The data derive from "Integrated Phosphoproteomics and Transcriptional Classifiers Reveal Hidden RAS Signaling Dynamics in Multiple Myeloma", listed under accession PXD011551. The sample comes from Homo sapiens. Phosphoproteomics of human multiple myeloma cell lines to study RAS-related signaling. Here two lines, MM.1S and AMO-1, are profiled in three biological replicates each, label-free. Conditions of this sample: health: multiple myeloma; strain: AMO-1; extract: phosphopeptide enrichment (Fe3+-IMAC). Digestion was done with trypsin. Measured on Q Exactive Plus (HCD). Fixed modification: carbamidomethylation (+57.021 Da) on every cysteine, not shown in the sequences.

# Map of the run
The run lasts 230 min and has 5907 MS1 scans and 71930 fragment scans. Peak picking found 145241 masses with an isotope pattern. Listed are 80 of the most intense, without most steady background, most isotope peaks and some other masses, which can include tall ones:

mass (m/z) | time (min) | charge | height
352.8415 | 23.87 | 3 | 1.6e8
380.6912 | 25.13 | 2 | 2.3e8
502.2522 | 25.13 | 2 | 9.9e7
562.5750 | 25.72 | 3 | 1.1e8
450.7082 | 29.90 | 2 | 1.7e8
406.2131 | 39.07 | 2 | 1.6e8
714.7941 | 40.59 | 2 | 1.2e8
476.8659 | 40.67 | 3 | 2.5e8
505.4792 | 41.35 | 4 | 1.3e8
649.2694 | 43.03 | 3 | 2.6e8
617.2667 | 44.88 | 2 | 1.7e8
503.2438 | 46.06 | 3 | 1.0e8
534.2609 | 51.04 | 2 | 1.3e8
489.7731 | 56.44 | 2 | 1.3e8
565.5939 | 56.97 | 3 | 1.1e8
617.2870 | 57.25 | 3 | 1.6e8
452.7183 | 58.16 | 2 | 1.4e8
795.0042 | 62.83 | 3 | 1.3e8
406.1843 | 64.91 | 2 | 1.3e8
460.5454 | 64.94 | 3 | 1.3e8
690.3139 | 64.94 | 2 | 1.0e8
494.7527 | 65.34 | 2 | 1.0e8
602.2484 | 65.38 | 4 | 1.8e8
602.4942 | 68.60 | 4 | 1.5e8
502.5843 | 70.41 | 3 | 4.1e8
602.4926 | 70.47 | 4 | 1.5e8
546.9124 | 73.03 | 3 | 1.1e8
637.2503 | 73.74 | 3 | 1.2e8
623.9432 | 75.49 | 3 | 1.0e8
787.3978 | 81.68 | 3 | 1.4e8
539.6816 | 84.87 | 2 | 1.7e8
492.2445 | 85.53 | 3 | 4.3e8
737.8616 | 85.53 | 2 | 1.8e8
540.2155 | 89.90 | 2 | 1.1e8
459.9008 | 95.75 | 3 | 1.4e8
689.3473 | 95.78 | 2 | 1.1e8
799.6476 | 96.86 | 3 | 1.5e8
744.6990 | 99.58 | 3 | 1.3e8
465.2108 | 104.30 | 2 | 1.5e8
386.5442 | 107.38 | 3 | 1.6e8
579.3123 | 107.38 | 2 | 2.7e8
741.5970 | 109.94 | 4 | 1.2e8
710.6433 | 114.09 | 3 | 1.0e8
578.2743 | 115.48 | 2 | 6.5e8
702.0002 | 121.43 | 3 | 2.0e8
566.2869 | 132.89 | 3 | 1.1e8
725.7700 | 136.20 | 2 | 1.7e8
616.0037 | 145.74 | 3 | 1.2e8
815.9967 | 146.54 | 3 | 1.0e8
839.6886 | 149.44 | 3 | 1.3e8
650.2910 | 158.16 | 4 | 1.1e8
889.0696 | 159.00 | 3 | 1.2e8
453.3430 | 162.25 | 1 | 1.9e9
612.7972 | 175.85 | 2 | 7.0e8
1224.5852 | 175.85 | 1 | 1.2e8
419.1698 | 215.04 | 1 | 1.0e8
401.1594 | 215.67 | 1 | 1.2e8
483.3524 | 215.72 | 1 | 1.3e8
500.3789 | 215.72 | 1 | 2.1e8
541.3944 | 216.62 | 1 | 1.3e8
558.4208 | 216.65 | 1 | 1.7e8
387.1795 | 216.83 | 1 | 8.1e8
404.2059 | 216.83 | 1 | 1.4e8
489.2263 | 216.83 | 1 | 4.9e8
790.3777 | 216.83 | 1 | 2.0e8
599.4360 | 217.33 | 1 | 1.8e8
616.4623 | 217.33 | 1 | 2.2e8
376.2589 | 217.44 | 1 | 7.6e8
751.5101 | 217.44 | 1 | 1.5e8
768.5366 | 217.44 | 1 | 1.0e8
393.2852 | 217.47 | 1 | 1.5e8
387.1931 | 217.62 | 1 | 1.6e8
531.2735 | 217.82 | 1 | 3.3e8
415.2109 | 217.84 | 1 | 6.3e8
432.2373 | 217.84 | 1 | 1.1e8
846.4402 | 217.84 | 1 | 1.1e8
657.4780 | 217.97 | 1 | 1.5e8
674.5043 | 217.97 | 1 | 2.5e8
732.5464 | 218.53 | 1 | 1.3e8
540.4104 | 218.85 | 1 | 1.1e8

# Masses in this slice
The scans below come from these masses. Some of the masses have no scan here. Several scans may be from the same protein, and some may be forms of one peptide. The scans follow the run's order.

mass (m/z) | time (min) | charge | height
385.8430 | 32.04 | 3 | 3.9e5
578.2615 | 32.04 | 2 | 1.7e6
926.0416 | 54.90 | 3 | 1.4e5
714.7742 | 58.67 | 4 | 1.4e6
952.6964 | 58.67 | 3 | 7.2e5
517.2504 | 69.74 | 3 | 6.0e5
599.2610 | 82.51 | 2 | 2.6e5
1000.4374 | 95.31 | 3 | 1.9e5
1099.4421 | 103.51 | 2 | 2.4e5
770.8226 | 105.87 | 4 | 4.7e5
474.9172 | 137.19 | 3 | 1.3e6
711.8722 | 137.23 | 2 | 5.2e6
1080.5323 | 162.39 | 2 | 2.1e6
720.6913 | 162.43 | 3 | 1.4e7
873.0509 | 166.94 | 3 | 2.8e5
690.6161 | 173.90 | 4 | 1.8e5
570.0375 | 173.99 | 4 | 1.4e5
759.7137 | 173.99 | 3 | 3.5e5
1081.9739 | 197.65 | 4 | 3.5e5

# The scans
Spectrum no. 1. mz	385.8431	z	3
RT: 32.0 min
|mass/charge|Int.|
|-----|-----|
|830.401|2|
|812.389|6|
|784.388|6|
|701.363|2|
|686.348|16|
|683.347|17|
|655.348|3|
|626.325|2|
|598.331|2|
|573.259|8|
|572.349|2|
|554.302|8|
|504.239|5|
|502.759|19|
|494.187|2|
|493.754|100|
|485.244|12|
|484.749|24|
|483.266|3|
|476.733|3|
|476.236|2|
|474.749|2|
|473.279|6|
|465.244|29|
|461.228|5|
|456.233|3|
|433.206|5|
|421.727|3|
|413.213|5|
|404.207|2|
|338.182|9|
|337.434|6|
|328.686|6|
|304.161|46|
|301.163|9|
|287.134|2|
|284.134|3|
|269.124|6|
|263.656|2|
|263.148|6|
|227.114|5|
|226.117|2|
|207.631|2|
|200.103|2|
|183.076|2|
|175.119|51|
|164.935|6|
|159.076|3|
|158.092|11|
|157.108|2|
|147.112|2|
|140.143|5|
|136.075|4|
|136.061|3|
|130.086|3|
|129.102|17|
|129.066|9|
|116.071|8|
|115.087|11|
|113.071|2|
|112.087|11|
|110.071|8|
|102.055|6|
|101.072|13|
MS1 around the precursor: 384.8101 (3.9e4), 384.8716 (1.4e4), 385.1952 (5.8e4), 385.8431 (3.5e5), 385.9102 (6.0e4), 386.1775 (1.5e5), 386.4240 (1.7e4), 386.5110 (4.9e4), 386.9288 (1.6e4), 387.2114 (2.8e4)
What each peak is: 101.072 = a2 | 102.055 = imm E | 112.087 = imm R-NH3 | 129.066 = b2 | 157.108 = y1-H2O | 158.092 = y1-NH3 | 175.119 = y1 | 287.134 = y2-NH3 | 301.163 = internal GSR | 304.161 = y2 | 421.727 = y7-H3PO4++ | 433.206 = y3 | 465.244 = y8-H3PO4++ | 493.754 = y9-H3PO4++ | 504.239 = y4 | 554.302 = b6-H3PO4 | 573.259 = y5-H3PO4 | 686.348 = y6-H3PO4
Proposed sequence: AGSRLS(+79.97)AEER (highly likely)

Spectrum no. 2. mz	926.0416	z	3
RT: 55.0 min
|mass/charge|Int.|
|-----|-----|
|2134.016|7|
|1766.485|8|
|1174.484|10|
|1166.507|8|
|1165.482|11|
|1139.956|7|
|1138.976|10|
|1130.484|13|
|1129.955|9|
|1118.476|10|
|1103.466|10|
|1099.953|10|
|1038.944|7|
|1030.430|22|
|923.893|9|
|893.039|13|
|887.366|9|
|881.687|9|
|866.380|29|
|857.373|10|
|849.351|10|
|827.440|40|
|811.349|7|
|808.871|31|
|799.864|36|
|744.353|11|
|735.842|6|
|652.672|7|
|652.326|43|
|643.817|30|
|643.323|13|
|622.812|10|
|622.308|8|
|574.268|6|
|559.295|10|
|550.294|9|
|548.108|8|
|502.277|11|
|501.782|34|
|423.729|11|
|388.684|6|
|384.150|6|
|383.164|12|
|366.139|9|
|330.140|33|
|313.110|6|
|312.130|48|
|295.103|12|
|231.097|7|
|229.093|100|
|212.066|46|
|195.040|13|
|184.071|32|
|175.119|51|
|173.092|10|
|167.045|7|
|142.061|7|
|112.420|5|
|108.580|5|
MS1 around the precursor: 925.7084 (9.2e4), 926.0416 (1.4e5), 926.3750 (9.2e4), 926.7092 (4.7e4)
What each peak is: 173.092 = internal TA | 175.119 = y1 | 212.066 = b2-NH3 | 229.093 = b2 | 231.097 = internal ET | 312.130 = b3-H2O | 313.110 = b3-NH3 | 330.140 = b3 | 383.164 = b4-H2O | 384.150 = b4-NH3 | 423.729 = y9++ | 501.782 = y10++ | 550.294 = y11-H2O++ | 559.295 = y11++ | 643.323 = y13-H2O++ | 643.817 = y13-NH3++ | 652.326 = y13++ | 744.353 = y15-H3PO4++ | 808.871 = y16-H3PO4++ | 849.351 = y16-NH3++ | 866.380 = y17-H3PO4++ | 893.039 = prec-H3PO4+++ | 923.893 = y18-H3PO4++ | 1038.944 = y20-H3PO4++ | 1103.466 = y21-H3PO4++ | 1138.976 = y22-H3PO4++
Proposed sequence: NNTAAETEDDES(+79.97)DGEDRGGGTSGVRR isolated at M+1 (almost certain)

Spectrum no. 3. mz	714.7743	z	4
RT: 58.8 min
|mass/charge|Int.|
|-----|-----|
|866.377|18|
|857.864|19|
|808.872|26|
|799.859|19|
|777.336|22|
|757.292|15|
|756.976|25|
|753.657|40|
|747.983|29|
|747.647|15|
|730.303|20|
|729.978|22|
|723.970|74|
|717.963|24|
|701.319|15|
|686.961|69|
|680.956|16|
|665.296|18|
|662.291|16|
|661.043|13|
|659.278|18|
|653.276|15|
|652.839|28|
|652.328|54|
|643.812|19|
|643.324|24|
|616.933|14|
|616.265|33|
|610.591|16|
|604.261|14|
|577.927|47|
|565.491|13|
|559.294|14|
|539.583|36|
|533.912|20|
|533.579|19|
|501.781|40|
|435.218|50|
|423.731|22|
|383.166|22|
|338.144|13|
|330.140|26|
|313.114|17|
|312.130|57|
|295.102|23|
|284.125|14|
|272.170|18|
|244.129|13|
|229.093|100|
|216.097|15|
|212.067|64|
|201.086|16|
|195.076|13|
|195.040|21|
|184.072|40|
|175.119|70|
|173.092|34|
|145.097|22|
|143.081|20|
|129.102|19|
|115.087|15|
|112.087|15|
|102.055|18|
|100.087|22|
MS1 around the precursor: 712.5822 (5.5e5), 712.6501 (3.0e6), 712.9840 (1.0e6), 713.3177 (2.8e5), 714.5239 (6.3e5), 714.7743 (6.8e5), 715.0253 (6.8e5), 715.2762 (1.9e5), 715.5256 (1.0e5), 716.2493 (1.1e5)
What each peak is: 102.055 = imm E | 112.087 = imm R-NH3 | 175.119 = y1 | 212.067 = b2-NH3 | 216.097 = internal GGT | 229.093 = b2 | 244.129 = internal TAA | 312.130 = b3-H2O | 313.114 = b3-NH3 | 330.140 = b3 | 383.166 = b4-H2O | 423.731 = y9++ | 435.218 = y13+++ | 501.781 = y10++ | 559.294 = y11++ | 610.591 = y17+++ | 643.324 = y13-H2O++ | 643.812 = y13-NH3++ | 652.328 = y13++ | 808.872 = y16-H3PO4++ | 857.864 = y16++
Proposed sequence: NNTAAET(+79.97)EDDES(+79.97)DGEDRGGGTSGVRR isolated at M+1 (highly likely)

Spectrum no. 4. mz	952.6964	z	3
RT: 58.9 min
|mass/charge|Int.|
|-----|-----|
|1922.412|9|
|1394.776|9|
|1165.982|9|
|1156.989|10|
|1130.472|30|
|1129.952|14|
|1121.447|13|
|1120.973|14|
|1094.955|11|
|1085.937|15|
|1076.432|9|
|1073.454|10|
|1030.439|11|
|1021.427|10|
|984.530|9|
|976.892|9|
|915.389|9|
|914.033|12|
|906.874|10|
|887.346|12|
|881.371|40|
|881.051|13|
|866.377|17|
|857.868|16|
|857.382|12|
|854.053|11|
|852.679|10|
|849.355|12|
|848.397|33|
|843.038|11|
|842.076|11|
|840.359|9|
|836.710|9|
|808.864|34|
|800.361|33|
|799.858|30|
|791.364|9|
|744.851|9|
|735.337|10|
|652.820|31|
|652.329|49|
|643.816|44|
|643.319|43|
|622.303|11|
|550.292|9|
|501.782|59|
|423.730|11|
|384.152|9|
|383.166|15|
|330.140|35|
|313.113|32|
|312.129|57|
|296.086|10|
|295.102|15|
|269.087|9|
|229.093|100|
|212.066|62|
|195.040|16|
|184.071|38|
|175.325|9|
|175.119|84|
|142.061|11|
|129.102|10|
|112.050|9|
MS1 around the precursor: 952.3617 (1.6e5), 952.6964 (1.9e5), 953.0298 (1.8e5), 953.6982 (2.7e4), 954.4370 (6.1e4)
What each peak is: 175.119 = y1 | 212.066 = b2-NH3 | 229.093 = b2 | 312.129 = b3-H2O | 313.113 = b3-NH3 | 330.140 = b3 | 383.166 = b4-H2O | 384.152 = b4-NH3 | 423.730 = y9++ | 501.782 = y10++ | 550.292 = y11-H2O++ | 643.319 = y13-H2O++ | 643.816 = y13-NH3++ | 652.329 = y13++ | 808.864 = y16-H3PO4++ | 849.355 = y16-NH3++ | 857.868 = y16++ | 866.377 = y17-H3PO4++ | 906.874 = y17-NH3++ | 915.389 = y17++ | 984.530 = y10-H2O
Proposed sequence: NNTAAET(+79.97)EDDES(+79.97)DGEDRGGGTSGVRR isolated at M+1 (highly likely)

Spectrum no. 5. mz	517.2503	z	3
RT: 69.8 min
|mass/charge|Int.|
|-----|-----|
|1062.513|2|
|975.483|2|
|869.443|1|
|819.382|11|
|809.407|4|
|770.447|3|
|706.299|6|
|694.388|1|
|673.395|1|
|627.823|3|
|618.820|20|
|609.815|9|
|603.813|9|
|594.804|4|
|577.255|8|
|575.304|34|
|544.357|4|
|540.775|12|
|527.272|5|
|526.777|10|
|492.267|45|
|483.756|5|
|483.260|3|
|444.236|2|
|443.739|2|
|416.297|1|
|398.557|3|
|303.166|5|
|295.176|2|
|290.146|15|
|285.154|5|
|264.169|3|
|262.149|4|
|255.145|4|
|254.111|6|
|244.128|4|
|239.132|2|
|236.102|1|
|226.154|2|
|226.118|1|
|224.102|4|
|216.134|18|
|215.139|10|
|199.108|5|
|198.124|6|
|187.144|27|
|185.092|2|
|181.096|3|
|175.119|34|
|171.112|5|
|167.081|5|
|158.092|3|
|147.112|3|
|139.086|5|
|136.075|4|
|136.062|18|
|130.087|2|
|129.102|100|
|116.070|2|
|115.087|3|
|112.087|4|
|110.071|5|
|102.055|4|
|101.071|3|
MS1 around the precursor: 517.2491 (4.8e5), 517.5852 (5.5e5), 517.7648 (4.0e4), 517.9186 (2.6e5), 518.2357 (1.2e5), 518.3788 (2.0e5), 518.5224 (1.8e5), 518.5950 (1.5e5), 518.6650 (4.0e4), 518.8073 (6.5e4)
What each peak is: 102.055 = imm E | 112.087 = imm R-NH3 | 158.092 = y1-NH3 | 175.119 = y1 | 198.124 = b2-H2O | 199.108 = b2-NH3 | 216.134 = b2 | 285.154 = b3-H2O | 290.146 = y2 | 303.166 = b3 | 443.739 = y7++ | 483.260 = y8-H2O++ | 483.756 = y8-NH3++ | 492.267 = y8++ | 526.777 = y9-H3PO4++ | 575.304 = y10-H3PO4++ | 618.820 = y11-H3PO4++ | 694.388 = internal PPRLTE | 869.443 = y7-NH3
Proposed sequence: SKSPS(+79.97)PPRLTEDR (almost certain)

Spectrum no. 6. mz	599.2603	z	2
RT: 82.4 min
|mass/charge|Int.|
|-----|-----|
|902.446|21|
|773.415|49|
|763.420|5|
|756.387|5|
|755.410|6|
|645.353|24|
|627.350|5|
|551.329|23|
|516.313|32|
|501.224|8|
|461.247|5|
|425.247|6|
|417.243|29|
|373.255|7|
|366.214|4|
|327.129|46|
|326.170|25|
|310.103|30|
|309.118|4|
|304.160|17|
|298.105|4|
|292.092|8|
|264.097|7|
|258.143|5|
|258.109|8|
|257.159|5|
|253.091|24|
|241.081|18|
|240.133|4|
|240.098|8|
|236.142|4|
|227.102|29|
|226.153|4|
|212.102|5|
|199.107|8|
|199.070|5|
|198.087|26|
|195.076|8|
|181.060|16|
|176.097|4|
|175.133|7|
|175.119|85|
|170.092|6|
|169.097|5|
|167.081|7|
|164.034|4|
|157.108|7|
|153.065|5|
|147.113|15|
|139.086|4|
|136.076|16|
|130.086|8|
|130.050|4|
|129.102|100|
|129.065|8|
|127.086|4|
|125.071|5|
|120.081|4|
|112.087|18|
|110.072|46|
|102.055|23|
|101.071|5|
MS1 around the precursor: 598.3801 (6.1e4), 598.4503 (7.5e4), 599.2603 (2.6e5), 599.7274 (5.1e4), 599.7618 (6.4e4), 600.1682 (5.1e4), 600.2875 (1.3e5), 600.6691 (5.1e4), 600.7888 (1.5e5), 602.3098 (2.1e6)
What each peak is: 101.071 = imm Q | 102.055 = imm E | 112.087 = imm R-NH3 | 157.108 = y1-H2O | 175.119 = y1 | 198.087 = b2-H3PO4 | 304.160 = y2 | 327.129 = b3-H3PO4 | 417.243 = y3 | 516.313 = y4 | 627.350 = y5-H2O | 645.353 = y5 | 755.410 = y6-H2O | 756.387 = y6-NH3 | 773.415 = y6 | 902.446 = y7
Proposed sequence: S(+79.97)QEQEVLER (almost certain)

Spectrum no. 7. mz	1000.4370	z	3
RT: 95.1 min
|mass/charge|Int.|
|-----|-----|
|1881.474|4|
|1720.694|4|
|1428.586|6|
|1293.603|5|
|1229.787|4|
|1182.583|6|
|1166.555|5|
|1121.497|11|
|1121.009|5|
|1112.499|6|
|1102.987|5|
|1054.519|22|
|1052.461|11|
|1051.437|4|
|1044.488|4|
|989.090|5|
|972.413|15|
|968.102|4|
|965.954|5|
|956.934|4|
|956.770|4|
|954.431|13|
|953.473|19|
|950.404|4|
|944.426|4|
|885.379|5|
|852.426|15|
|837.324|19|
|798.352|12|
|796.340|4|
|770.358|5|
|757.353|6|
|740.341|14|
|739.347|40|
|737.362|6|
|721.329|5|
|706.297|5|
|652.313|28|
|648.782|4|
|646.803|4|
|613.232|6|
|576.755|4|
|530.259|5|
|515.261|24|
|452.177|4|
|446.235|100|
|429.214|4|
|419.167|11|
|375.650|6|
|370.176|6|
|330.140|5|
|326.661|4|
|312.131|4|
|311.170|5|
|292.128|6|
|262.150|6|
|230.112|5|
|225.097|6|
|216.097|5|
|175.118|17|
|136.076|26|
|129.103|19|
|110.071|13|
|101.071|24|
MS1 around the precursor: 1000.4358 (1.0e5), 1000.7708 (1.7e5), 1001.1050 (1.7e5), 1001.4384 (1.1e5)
What each peak is: 101.071 = imm Q | 110.071 = imm H | 136.076 = imm Y | 175.118 = y1 | 216.097 = internal SQ | 225.097 = internal HS | 230.112 = internal QT | 262.150 = y2 | 292.128 = internal YQ | 311.170 = b3-H2O | 312.131 = internal HSS | 326.661 = y6-H3PO4++ | 330.140 = internal SQN | 370.176 = y7-H3PO4++ | 375.650 = y6++ | 419.167 = y7++ | 429.214 = y4-NH3 | 446.235 = y4 | 452.177 = internal SSNY | 515.261 = y5-H3PO4 | 530.259 = b5 | 576.755 = y10++ | 613.232 = y5 | 648.782 = b13-H2O++ | 652.313 = y6-H3PO4 | 706.297 = b14-NH3++ | 737.362 = y13-H3PO4++ | 739.347 = y7-H3PO4 | 770.358 = a7 | 796.340 = b15++ | 798.352 = b7 | 837.324 = y7 | 852.426 = y8-H3PO4 | 885.379 = b8 | 944.426 = a9 | 950.404 = y8 | 953.473 = y9-H3PO4 | 972.413 = b9 | 1054.519 = y10-H3PO4 | 1121.009 = y21-H3PO4++ | 1182.583 = y11-H3PO4
Proposed sequence: LSQNSMHSSPASSNYQQTTISHS(+79.97)PSSR (almost certain)

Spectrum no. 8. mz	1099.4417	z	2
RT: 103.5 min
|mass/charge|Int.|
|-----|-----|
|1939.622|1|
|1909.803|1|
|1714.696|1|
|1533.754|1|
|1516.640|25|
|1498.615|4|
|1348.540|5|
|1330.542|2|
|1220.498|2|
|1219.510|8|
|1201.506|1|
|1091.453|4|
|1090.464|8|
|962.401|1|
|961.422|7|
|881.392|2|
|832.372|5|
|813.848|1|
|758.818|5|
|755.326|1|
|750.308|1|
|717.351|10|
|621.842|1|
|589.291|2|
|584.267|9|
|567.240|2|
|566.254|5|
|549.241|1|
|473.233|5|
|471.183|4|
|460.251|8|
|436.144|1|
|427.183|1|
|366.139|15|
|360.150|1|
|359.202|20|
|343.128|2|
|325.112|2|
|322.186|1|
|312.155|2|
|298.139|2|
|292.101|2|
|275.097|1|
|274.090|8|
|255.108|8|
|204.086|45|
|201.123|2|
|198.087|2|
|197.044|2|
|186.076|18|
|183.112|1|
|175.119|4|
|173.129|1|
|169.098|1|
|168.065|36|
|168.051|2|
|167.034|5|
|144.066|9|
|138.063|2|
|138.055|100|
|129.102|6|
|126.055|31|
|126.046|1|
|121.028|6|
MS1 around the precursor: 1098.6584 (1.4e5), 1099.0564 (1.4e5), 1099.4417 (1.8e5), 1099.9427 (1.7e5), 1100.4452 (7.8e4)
What each peak is: 173.129 = a2 | 175.119 = y1 | 183.112 = b2-H2O | 201.123 = b2 | 298.139 = internal PAE | 312.155 = b3-H2O | 359.202 = y3 | 427.183 = internal PAEE | 460.251 = y4 | 584.267 = b6-H3PO4 | 589.291 = y5 | 717.351 = y6 | 750.308 = y13-NH3++ | 758.818 = y13++ | 813.848 = y14-H2O++ | 832.372 = y7 | 881.392 = b9-H3PO4 | 961.422 = y8 | 1090.464 = y9 | 1201.506 = y10-H2O | 1219.510 = y10 | 1330.542 = y11-H2O | 1348.540 = y11 | 1498.615 = y13-H2O | 1516.640 = y13
Proposed sequence: LSEGS(+79.97)QPAEEEEDQETPSR (highly likely); LS(+79.97)EGSQPAEEEEDQETPSR (less likely)

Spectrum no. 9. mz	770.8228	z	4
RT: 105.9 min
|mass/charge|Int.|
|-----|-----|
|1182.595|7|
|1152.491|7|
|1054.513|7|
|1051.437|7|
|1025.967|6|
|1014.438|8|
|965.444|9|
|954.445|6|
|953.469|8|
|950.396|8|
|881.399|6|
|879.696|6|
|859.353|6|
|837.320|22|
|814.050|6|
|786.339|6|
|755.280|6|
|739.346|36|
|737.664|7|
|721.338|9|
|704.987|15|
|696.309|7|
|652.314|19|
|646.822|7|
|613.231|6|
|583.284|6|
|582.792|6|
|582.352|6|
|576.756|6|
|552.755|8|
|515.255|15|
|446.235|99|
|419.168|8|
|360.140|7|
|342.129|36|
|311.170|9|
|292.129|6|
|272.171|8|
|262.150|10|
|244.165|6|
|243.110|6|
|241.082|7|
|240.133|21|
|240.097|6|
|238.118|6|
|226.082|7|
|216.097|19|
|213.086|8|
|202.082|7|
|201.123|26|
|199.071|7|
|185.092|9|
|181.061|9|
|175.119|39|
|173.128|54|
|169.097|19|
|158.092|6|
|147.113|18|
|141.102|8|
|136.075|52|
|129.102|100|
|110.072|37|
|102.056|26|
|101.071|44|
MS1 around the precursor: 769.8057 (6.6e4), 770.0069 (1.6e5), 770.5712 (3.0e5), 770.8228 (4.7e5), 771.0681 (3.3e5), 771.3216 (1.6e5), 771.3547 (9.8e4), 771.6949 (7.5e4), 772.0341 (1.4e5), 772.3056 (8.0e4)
What each peak is: 101.071 = imm Q | 110.072 = imm H | 136.075 = imm Y | 141.102 = internal PA-CO | 158.092 = y1-NH3 | 169.097 = internal PA | 173.128 = a2 | 175.119 = y1 | 185.092 = internal PS | 201.123 = b2 | 202.082 = internal NS | 216.097 = internal SQ | 262.150 = y2 | 292.129 = internal YQ | 311.170 = b3-H2O | 419.168 = y7++ | 446.235 = y4 | 515.255 = y5-H3PO4 | 576.756 = y10++ | 613.231 = y5 | 652.314 = y6-H3PO4 | 696.309 = y12-NH3++ | 739.346 = y7-H3PO4 | 786.339 = y13++ | 837.320 = y7 | 879.696 = y23+++ | 881.399 = y16-H3PO4++ | 950.396 = y8 | 953.469 = y9-H3PO4 | 965.444 = y18-H3PO4++ | 1014.438 = y18++ | 1051.437 = y9 | 1054.513 = y10-H3PO4 | 1152.491 = y10 | 1182.595 = y11-H3PO4
Proposed sequence: LSQNSMHSS(+79.97)PASSNYQQTTISHS(+79.97)PSSR isolated at M+1 (more likely than not); LSQNSMHS(+79.97)SPASSNYQQTTISHS(+79.97)PSSR isolated at M+1 (less likely); LSQNS(+79.97)MHSSPASSNYQQTTISHS(+79.97)PSSR isolated at M+1 (less likely)

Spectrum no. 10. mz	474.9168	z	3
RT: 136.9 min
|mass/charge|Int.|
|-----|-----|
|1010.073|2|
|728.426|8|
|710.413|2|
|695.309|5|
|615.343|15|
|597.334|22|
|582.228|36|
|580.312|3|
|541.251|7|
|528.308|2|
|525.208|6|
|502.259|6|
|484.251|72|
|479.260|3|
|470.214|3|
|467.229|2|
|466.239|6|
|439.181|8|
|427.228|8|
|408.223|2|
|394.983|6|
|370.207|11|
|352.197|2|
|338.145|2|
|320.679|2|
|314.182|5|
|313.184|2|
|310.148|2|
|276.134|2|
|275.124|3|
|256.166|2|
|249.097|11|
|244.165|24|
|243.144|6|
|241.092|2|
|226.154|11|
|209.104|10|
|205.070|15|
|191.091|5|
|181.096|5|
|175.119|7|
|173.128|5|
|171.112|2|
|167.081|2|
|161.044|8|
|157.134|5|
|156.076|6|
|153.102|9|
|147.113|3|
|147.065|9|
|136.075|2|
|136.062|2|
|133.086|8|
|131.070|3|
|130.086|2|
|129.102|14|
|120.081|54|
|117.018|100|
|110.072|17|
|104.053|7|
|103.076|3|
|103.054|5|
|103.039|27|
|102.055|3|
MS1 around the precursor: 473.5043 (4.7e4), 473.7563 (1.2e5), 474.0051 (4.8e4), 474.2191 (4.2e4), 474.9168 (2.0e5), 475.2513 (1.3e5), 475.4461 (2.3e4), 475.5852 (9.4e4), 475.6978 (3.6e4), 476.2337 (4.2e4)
What each peak is: 129.102 = y1-H2O | 130.086 = y1-NH3 | 147.113 = y1 | 226.154 = y2-H2O | 243.144 = b2 | 244.165 = y2 | 313.184 = y3-H3PO4 | 314.182 = b3 | 370.207 = y4-H3PO4 | 427.228 = y5-H3PO4 | 484.251 = y6-H3PO4 | 525.208 = y5 | 528.308 = b5 | 582.228 = y6 | 597.334 = b6-H2O | 615.343 = b6 | 695.309 = y7 | 710.413 = b7-H2O | 728.426 = b7
Proposed sequence: NKAITSLLGGGS(+79.97)PK (almost certain)

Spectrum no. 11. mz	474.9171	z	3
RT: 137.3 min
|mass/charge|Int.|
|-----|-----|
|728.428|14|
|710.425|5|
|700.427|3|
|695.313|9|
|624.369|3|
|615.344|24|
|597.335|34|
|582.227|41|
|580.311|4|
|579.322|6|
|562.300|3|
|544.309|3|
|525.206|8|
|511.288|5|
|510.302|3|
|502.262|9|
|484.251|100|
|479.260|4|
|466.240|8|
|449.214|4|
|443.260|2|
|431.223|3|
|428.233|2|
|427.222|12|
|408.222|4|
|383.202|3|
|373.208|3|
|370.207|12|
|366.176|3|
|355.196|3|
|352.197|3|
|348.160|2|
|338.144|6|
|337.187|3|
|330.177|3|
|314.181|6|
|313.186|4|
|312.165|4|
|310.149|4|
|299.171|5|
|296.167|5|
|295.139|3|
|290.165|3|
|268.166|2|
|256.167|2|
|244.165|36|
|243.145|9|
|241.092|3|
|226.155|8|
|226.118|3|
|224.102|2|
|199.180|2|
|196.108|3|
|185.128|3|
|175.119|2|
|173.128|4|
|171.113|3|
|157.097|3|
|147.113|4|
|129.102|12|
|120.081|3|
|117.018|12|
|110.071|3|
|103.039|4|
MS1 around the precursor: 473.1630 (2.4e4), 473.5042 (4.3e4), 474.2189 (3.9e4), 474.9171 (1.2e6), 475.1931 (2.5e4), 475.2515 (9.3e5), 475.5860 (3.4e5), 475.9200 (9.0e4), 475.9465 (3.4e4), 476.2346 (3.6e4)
Same precursor as scan 10 and at about the same time. The peaks in common include scan 10's b3, b6, b7, y1, y2, y5, y6 and y7.
What each peak is: 129.102 = y1-H2O | 147.113 = y1 | 157.097 = y3-H3PO4++ | 171.113 = internal LG | 185.128 = internal AI | 226.118 = b2-NH3 | 226.155 = y2-H2O | 243.145 = b2 | 244.165 = y2 | 299.171 = b6-H2O++ | 313.186 = y3-H3PO4 | 314.181 = b3 | 348.160 = y7++ | 370.207 = y4-H3PO4 | 373.208 = internal AITS | 484.251 = y6-H3PO4 | 510.302 = b5-H2O | 511.288 = b5-NH3 | 525.206 = y5 | 582.227 = y6 | 597.335 = b6-H2O | 615.344 = b6 | 695.313 = y7 | 710.425 = b7-H2O | 728.428 = b7
Proposed sequence: NKAITSLLGGGS(+79.97)PK (almost certain)

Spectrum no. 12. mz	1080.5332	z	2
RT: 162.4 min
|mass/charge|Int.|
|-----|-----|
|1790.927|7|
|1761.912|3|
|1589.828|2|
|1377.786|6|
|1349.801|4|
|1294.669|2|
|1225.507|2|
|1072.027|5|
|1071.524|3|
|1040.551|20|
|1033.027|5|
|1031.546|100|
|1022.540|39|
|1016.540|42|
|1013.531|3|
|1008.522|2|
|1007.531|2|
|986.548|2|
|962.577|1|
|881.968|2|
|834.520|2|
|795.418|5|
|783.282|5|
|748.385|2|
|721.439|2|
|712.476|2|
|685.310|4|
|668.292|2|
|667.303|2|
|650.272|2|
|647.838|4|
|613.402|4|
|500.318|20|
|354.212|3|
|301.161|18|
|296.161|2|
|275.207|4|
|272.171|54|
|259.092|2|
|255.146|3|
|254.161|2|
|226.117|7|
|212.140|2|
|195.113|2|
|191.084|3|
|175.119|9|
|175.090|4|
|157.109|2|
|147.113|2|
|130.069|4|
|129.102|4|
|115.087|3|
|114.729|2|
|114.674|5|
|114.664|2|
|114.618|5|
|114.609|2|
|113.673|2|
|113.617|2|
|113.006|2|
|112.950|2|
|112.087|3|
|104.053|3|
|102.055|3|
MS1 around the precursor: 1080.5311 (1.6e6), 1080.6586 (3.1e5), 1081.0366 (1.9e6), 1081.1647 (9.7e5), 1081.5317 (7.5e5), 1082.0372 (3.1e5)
What each peak is: 112.087 = imm R-NH3 | 157.109 = y1-H2O | 175.119 = y1 | 195.113 = internal PP | 254.161 = y2-H2O | 255.146 = y2-NH3 | 272.171 = y2 | 301.161 = b3 | 685.310 = y6-H3PO4 | 721.439 = b7 | 783.282 = y6 | 834.520 = b8 | 962.577 = b9 | 1031.546 = prec-H3PO4++ | 1071.524 = prec-H2O++ | 1072.027 = prec-NH3++ | 1377.786 = b13 | 1761.912 = y16-H3PO4 | 1790.927 = b17-H3PO4
Proposed sequence: GSRPPLILQSQSLPCSS(+79.97)PR (highly likely)

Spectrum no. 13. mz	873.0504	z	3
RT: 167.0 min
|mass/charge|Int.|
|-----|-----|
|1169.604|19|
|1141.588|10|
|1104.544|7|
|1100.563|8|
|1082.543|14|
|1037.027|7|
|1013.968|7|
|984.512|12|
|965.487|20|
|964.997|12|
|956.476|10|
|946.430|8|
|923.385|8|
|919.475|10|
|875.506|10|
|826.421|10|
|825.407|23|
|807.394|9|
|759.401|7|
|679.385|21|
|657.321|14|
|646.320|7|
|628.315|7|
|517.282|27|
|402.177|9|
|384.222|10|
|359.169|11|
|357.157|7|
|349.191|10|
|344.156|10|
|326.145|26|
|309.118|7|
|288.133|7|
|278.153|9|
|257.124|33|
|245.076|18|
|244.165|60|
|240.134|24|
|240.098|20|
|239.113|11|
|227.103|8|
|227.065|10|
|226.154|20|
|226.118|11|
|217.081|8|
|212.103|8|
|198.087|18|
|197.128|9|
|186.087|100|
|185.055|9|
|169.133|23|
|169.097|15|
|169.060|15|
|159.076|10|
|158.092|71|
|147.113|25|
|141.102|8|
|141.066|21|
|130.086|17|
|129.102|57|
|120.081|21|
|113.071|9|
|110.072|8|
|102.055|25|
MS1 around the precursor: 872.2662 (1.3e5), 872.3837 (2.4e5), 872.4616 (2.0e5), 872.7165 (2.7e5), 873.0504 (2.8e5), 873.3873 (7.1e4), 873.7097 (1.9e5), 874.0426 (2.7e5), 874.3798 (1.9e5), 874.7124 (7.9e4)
What each peak is: 102.055 = imm E | 120.081 = imm F | 129.102 = y1-H2O | 130.086 = y1-NH3 | 141.066 = internal AS-H2O | 141.102 = internal PA-CO | 147.113 = y1 | 158.092 = a2 | 159.076 = internal AS | 169.060 = b2-NH3 | 169.097 = internal PA | 169.133 = internal PV-CO | 186.087 = b2 | 197.128 = internal PV | 217.081 = internal SE | 226.118 = internal PQ | 226.154 = y2-H2O | 239.113 = b3-H2O | 240.098 = b3-NH3 | 244.165 = y2 | 257.124 = b3 | 326.145 = b4-H2O | 344.156 = b4 | 357.157 = internal PVC | 384.222 = y4-H3PO4 | 657.321 = y7-H3PO4 | 679.385 = internal PLRSPQ | 825.407 = y9-H3PO4 | 923.385 = y9 | 1013.968 = y19-H3PO4++ | 1169.604 = b11
Proposed sequence: NAASFPLRSPQPVCS(+79.97)PAGSEGT(+79.97)PK isolated at M+2 (more likely than not); NAASFPLRSPQPVCS(+79.97)PAGS(+79.97)EGTPK isolated at M+2 (less likely)

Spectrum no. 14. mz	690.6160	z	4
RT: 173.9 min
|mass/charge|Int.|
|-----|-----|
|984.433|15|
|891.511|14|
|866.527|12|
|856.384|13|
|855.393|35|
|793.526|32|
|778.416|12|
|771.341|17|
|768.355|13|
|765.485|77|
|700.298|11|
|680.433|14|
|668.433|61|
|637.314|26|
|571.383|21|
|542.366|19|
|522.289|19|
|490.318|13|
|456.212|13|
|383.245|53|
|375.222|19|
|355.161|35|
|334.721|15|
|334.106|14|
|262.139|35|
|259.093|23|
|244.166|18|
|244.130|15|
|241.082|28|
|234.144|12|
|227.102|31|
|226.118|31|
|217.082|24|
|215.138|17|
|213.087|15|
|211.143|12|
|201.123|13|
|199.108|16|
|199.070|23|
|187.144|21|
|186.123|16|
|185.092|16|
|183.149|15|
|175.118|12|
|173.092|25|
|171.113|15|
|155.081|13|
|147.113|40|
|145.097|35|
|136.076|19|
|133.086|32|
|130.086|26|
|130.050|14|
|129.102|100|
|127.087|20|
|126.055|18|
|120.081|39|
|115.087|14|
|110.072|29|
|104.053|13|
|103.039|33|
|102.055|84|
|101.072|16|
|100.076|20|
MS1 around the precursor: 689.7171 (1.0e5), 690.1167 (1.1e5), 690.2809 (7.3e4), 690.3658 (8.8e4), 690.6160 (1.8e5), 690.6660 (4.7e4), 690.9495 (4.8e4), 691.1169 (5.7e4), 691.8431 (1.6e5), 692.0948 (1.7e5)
What each peak is: 101.072 = imm Q | 102.055 = imm E | 129.102 = b2++ | 130.086 = y1-NH3 | 147.113 = y1 | 334.721 = y6++ | 355.161 = internal PEQ | 383.245 = y7++ | 456.212 = internal PEQT | 571.383 = y5 | 668.433 = y6 | 765.485 = y7 | 778.416 = b7 | 793.526 = b8-H3PO4 | 866.527 = y8 | 891.511 = b8
Proposed sequence: KKAS(+79.97)LVALPEQTASEEETPPPLLTK isolated at M+2 (highly likely)

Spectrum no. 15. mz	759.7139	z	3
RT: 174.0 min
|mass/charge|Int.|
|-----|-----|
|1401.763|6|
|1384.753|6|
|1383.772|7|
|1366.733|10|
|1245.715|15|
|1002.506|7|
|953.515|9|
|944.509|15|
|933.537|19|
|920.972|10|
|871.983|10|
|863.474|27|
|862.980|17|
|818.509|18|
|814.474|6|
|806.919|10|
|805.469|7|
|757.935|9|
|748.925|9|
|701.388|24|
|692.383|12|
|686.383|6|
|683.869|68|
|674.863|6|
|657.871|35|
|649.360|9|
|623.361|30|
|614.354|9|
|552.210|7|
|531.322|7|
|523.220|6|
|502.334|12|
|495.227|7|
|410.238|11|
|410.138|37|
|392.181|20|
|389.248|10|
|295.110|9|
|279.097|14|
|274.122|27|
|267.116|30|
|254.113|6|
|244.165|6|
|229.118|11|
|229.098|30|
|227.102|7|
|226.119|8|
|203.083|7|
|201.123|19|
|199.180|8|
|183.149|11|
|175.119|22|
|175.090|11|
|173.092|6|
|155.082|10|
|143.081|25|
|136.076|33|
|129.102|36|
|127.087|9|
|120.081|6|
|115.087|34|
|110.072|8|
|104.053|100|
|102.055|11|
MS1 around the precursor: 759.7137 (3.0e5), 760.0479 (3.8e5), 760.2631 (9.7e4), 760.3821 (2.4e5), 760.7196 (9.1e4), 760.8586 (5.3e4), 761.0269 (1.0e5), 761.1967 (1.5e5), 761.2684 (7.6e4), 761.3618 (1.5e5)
What each peak is: 104.053 = imm M | 115.087 = a2 | 136.076 = imm Y | 143.081 = b2 | 175.090 = internal AM-CO | 175.119 = y1 | 201.123 = internal IS | 203.083 = internal AM | 229.118 = internal DI | 267.116 = internal MY-CO | 274.122 = b3 | 279.097 = internal YD | 295.110 = internal MY | 389.248 = y3 | 392.181 = internal YDI | 410.138 = internal MYD | 502.334 = y4 | 523.220 = internal MYDI | 531.322 = y9++ | 552.210 = b5 | 614.354 = y11-H2O++ | 623.361 = y11++ | 657.871 = y12-H3PO4++ | 701.388 = y13-H3PO4++ | 757.935 = y14-H3PO4++ | 806.919 = y14++ | 814.474 = y15-H3PO4++ | 818.509 = y7 | 871.983 = y16-H3PO4++ | 920.972 = y16++ | 933.537 = y8 | 953.515 = y17-H3PO4++ | 1002.506 = y17++ | 1245.715 = y11 | 1401.763 = y13-H3PO4
Proposed sequence: AAMYDIISS(+79.97)PSKDSTKLTLR (almost certain)

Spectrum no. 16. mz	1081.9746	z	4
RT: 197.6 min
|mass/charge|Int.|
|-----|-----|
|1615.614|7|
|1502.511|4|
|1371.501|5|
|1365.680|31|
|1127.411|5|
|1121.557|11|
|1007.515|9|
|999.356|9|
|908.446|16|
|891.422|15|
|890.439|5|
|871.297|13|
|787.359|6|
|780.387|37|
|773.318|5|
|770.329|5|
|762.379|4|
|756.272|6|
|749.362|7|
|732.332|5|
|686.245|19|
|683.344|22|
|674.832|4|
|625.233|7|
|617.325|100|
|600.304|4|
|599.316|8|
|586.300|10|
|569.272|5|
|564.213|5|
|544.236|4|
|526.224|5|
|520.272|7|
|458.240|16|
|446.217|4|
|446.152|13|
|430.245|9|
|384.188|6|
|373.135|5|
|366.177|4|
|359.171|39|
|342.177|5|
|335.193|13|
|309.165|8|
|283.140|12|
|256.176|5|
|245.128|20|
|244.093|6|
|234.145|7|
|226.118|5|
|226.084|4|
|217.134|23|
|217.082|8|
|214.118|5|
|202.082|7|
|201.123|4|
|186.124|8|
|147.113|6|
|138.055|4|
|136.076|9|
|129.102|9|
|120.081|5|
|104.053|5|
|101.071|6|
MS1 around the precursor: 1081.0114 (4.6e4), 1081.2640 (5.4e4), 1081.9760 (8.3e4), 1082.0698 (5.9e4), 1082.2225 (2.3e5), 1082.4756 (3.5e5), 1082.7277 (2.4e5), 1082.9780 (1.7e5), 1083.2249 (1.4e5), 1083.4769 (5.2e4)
What each peak is: 101.071 = imm Q | 104.053 = imm M | 120.081 = b2-NH3++ | 129.102 = y1-H2O | 136.076 = imm Y | 147.113 = y1 | 186.124 = internal NV-CO | 201.123 = internal IS | 202.082 = internal NS | 214.118 = internal NV | 217.082 = internal SE | 217.134 = internal PF-CO | 234.145 = y2 | 244.093 = internal DQ | 245.128 = internal PF | 256.176 = b2 | 283.140 = internal PGQ | 309.165 = y6++ | 335.193 = y3 | 342.177 = internal NVQ | 359.171 = internal PFN | 373.135 = internal QED | 384.188 = internal PGQT | 446.152 = internal SEND | 458.240 = internal PFNV | 520.272 = y5 | 564.213 = b9++ | 586.300 = internal PFNVQ | 599.316 = y6-H2O | 600.304 = y6-NH3 | 617.325 = y6 | 625.233 = b5 | 674.832 = y12-NH3++ | 683.344 = y12++ | 686.245 = b11++ | 749.362 = internal PFNVQY | 756.272 = b6 | 762.379 = y7-H2O | 773.318 = b7-H3PO4 | 780.387 = y7 | 871.297 = b7 | 890.439 = y8-H2O | 891.422 = y8-NH3 | 908.446 = y8 | 999.356 = b8 | 1007.515 = y9 | 1121.557 = y10 | 1127.411 = b9 | 1365.680 = y12 | 1615.614 = b13
Proposed sequence: VRS(+79.97)SDMDQQEDMISGVENSNVSENDIPFNVQYPGQTSK (about even); VRSS(+79.97)DMDQQEDMISGVENSNVSENDIPFNVQYPGQTSK (less likely)

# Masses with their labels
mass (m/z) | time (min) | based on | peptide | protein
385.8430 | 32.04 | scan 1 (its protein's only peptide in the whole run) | AGSRLS(+79.97)AEER | STX12 (rests on one peptide)
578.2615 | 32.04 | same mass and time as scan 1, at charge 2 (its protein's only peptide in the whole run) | AGSRLS(+79.97)AEER | STX12 (rests on one peptide)
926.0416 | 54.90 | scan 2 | NNTAAETEDDES(+79.97)DGEDRGGGTSGVRR isolated at M+1 | a variant or close relative of NIPBL
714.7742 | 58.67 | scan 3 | NNTAAET(+79.97)EDDES(+79.97)DGEDRGGGTSGVRR isolated at M+1 | a variant or close relative of NIPBL
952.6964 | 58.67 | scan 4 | NNTAAET(+79.97)EDDES(+79.97)DGEDRGGGTSGVRR isolated at M+1 | a variant or close relative of NIPBL
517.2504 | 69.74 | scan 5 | SKSPS(+79.97)PPRLTEDR | ACIN1
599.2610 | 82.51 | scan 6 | S(+79.97)QEQEVLER | ACIN1
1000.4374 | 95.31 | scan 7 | LSQNSMHSSPASSNYQQTTISHS(+79.97)PSSR | NIPBL
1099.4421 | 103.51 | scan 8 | LSEGS(+79.97)QPAEEEEDQETPSR (site uncertain) | ACIN1
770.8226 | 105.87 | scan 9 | LSQNSMHSS(+79.97)PASSNYQQTTISHS(+79.97)PSSR isolated at M+1 (site uncertain) | NIPBL
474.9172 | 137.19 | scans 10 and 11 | NKAITSLLGGGS(+79.97)PK | NIPBL
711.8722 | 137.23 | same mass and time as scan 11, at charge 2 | NKAITSLLGGGS(+79.97)PK | NIPBL
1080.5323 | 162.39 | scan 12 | GSRPPLILQSQSLPCSS(+79.97)PR | NIPBL
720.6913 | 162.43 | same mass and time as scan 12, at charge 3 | GSRPPLILQSQSLPCSS(+79.97)PR | NIPBL
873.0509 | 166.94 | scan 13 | NAASFPLRSPQPVCS(+79.97)PAGSEGT(+79.97)PK isolated at M+2 (site uncertain) | NIPBL
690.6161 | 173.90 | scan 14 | KKAS(+79.97)LVALPEQTASEEETPPPLLTK isolated at M+2 | ACIN1
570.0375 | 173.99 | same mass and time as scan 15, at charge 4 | AAMYDIISS(+79.97)PSKDSTKLTLR | NIPBL
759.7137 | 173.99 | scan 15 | AAMYDIISS(+79.97)PSKDSTKLTLR | NIPBL
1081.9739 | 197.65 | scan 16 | VRS(+79.97)SDMDQQEDMISGVENSNVSENDIPFNVQYPGQTSK (site uncertain) | NIPBL

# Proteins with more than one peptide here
- Scans 2, 3, 4, 7, 9, 10, 11, 12, 13, 15 and 16: 7 peptides of Nipped-B-like protein (NIPBL, Q6KC79) or of its close relatives.
- Scans 5, 6, 8 and 14: 4 peptides of Apoptotic chromatin condensation inducer in the nucleus (ACIN1, Q9UKV3). These scans cover residues 239-257, 328-336 and 384-421 of its 1341 residues.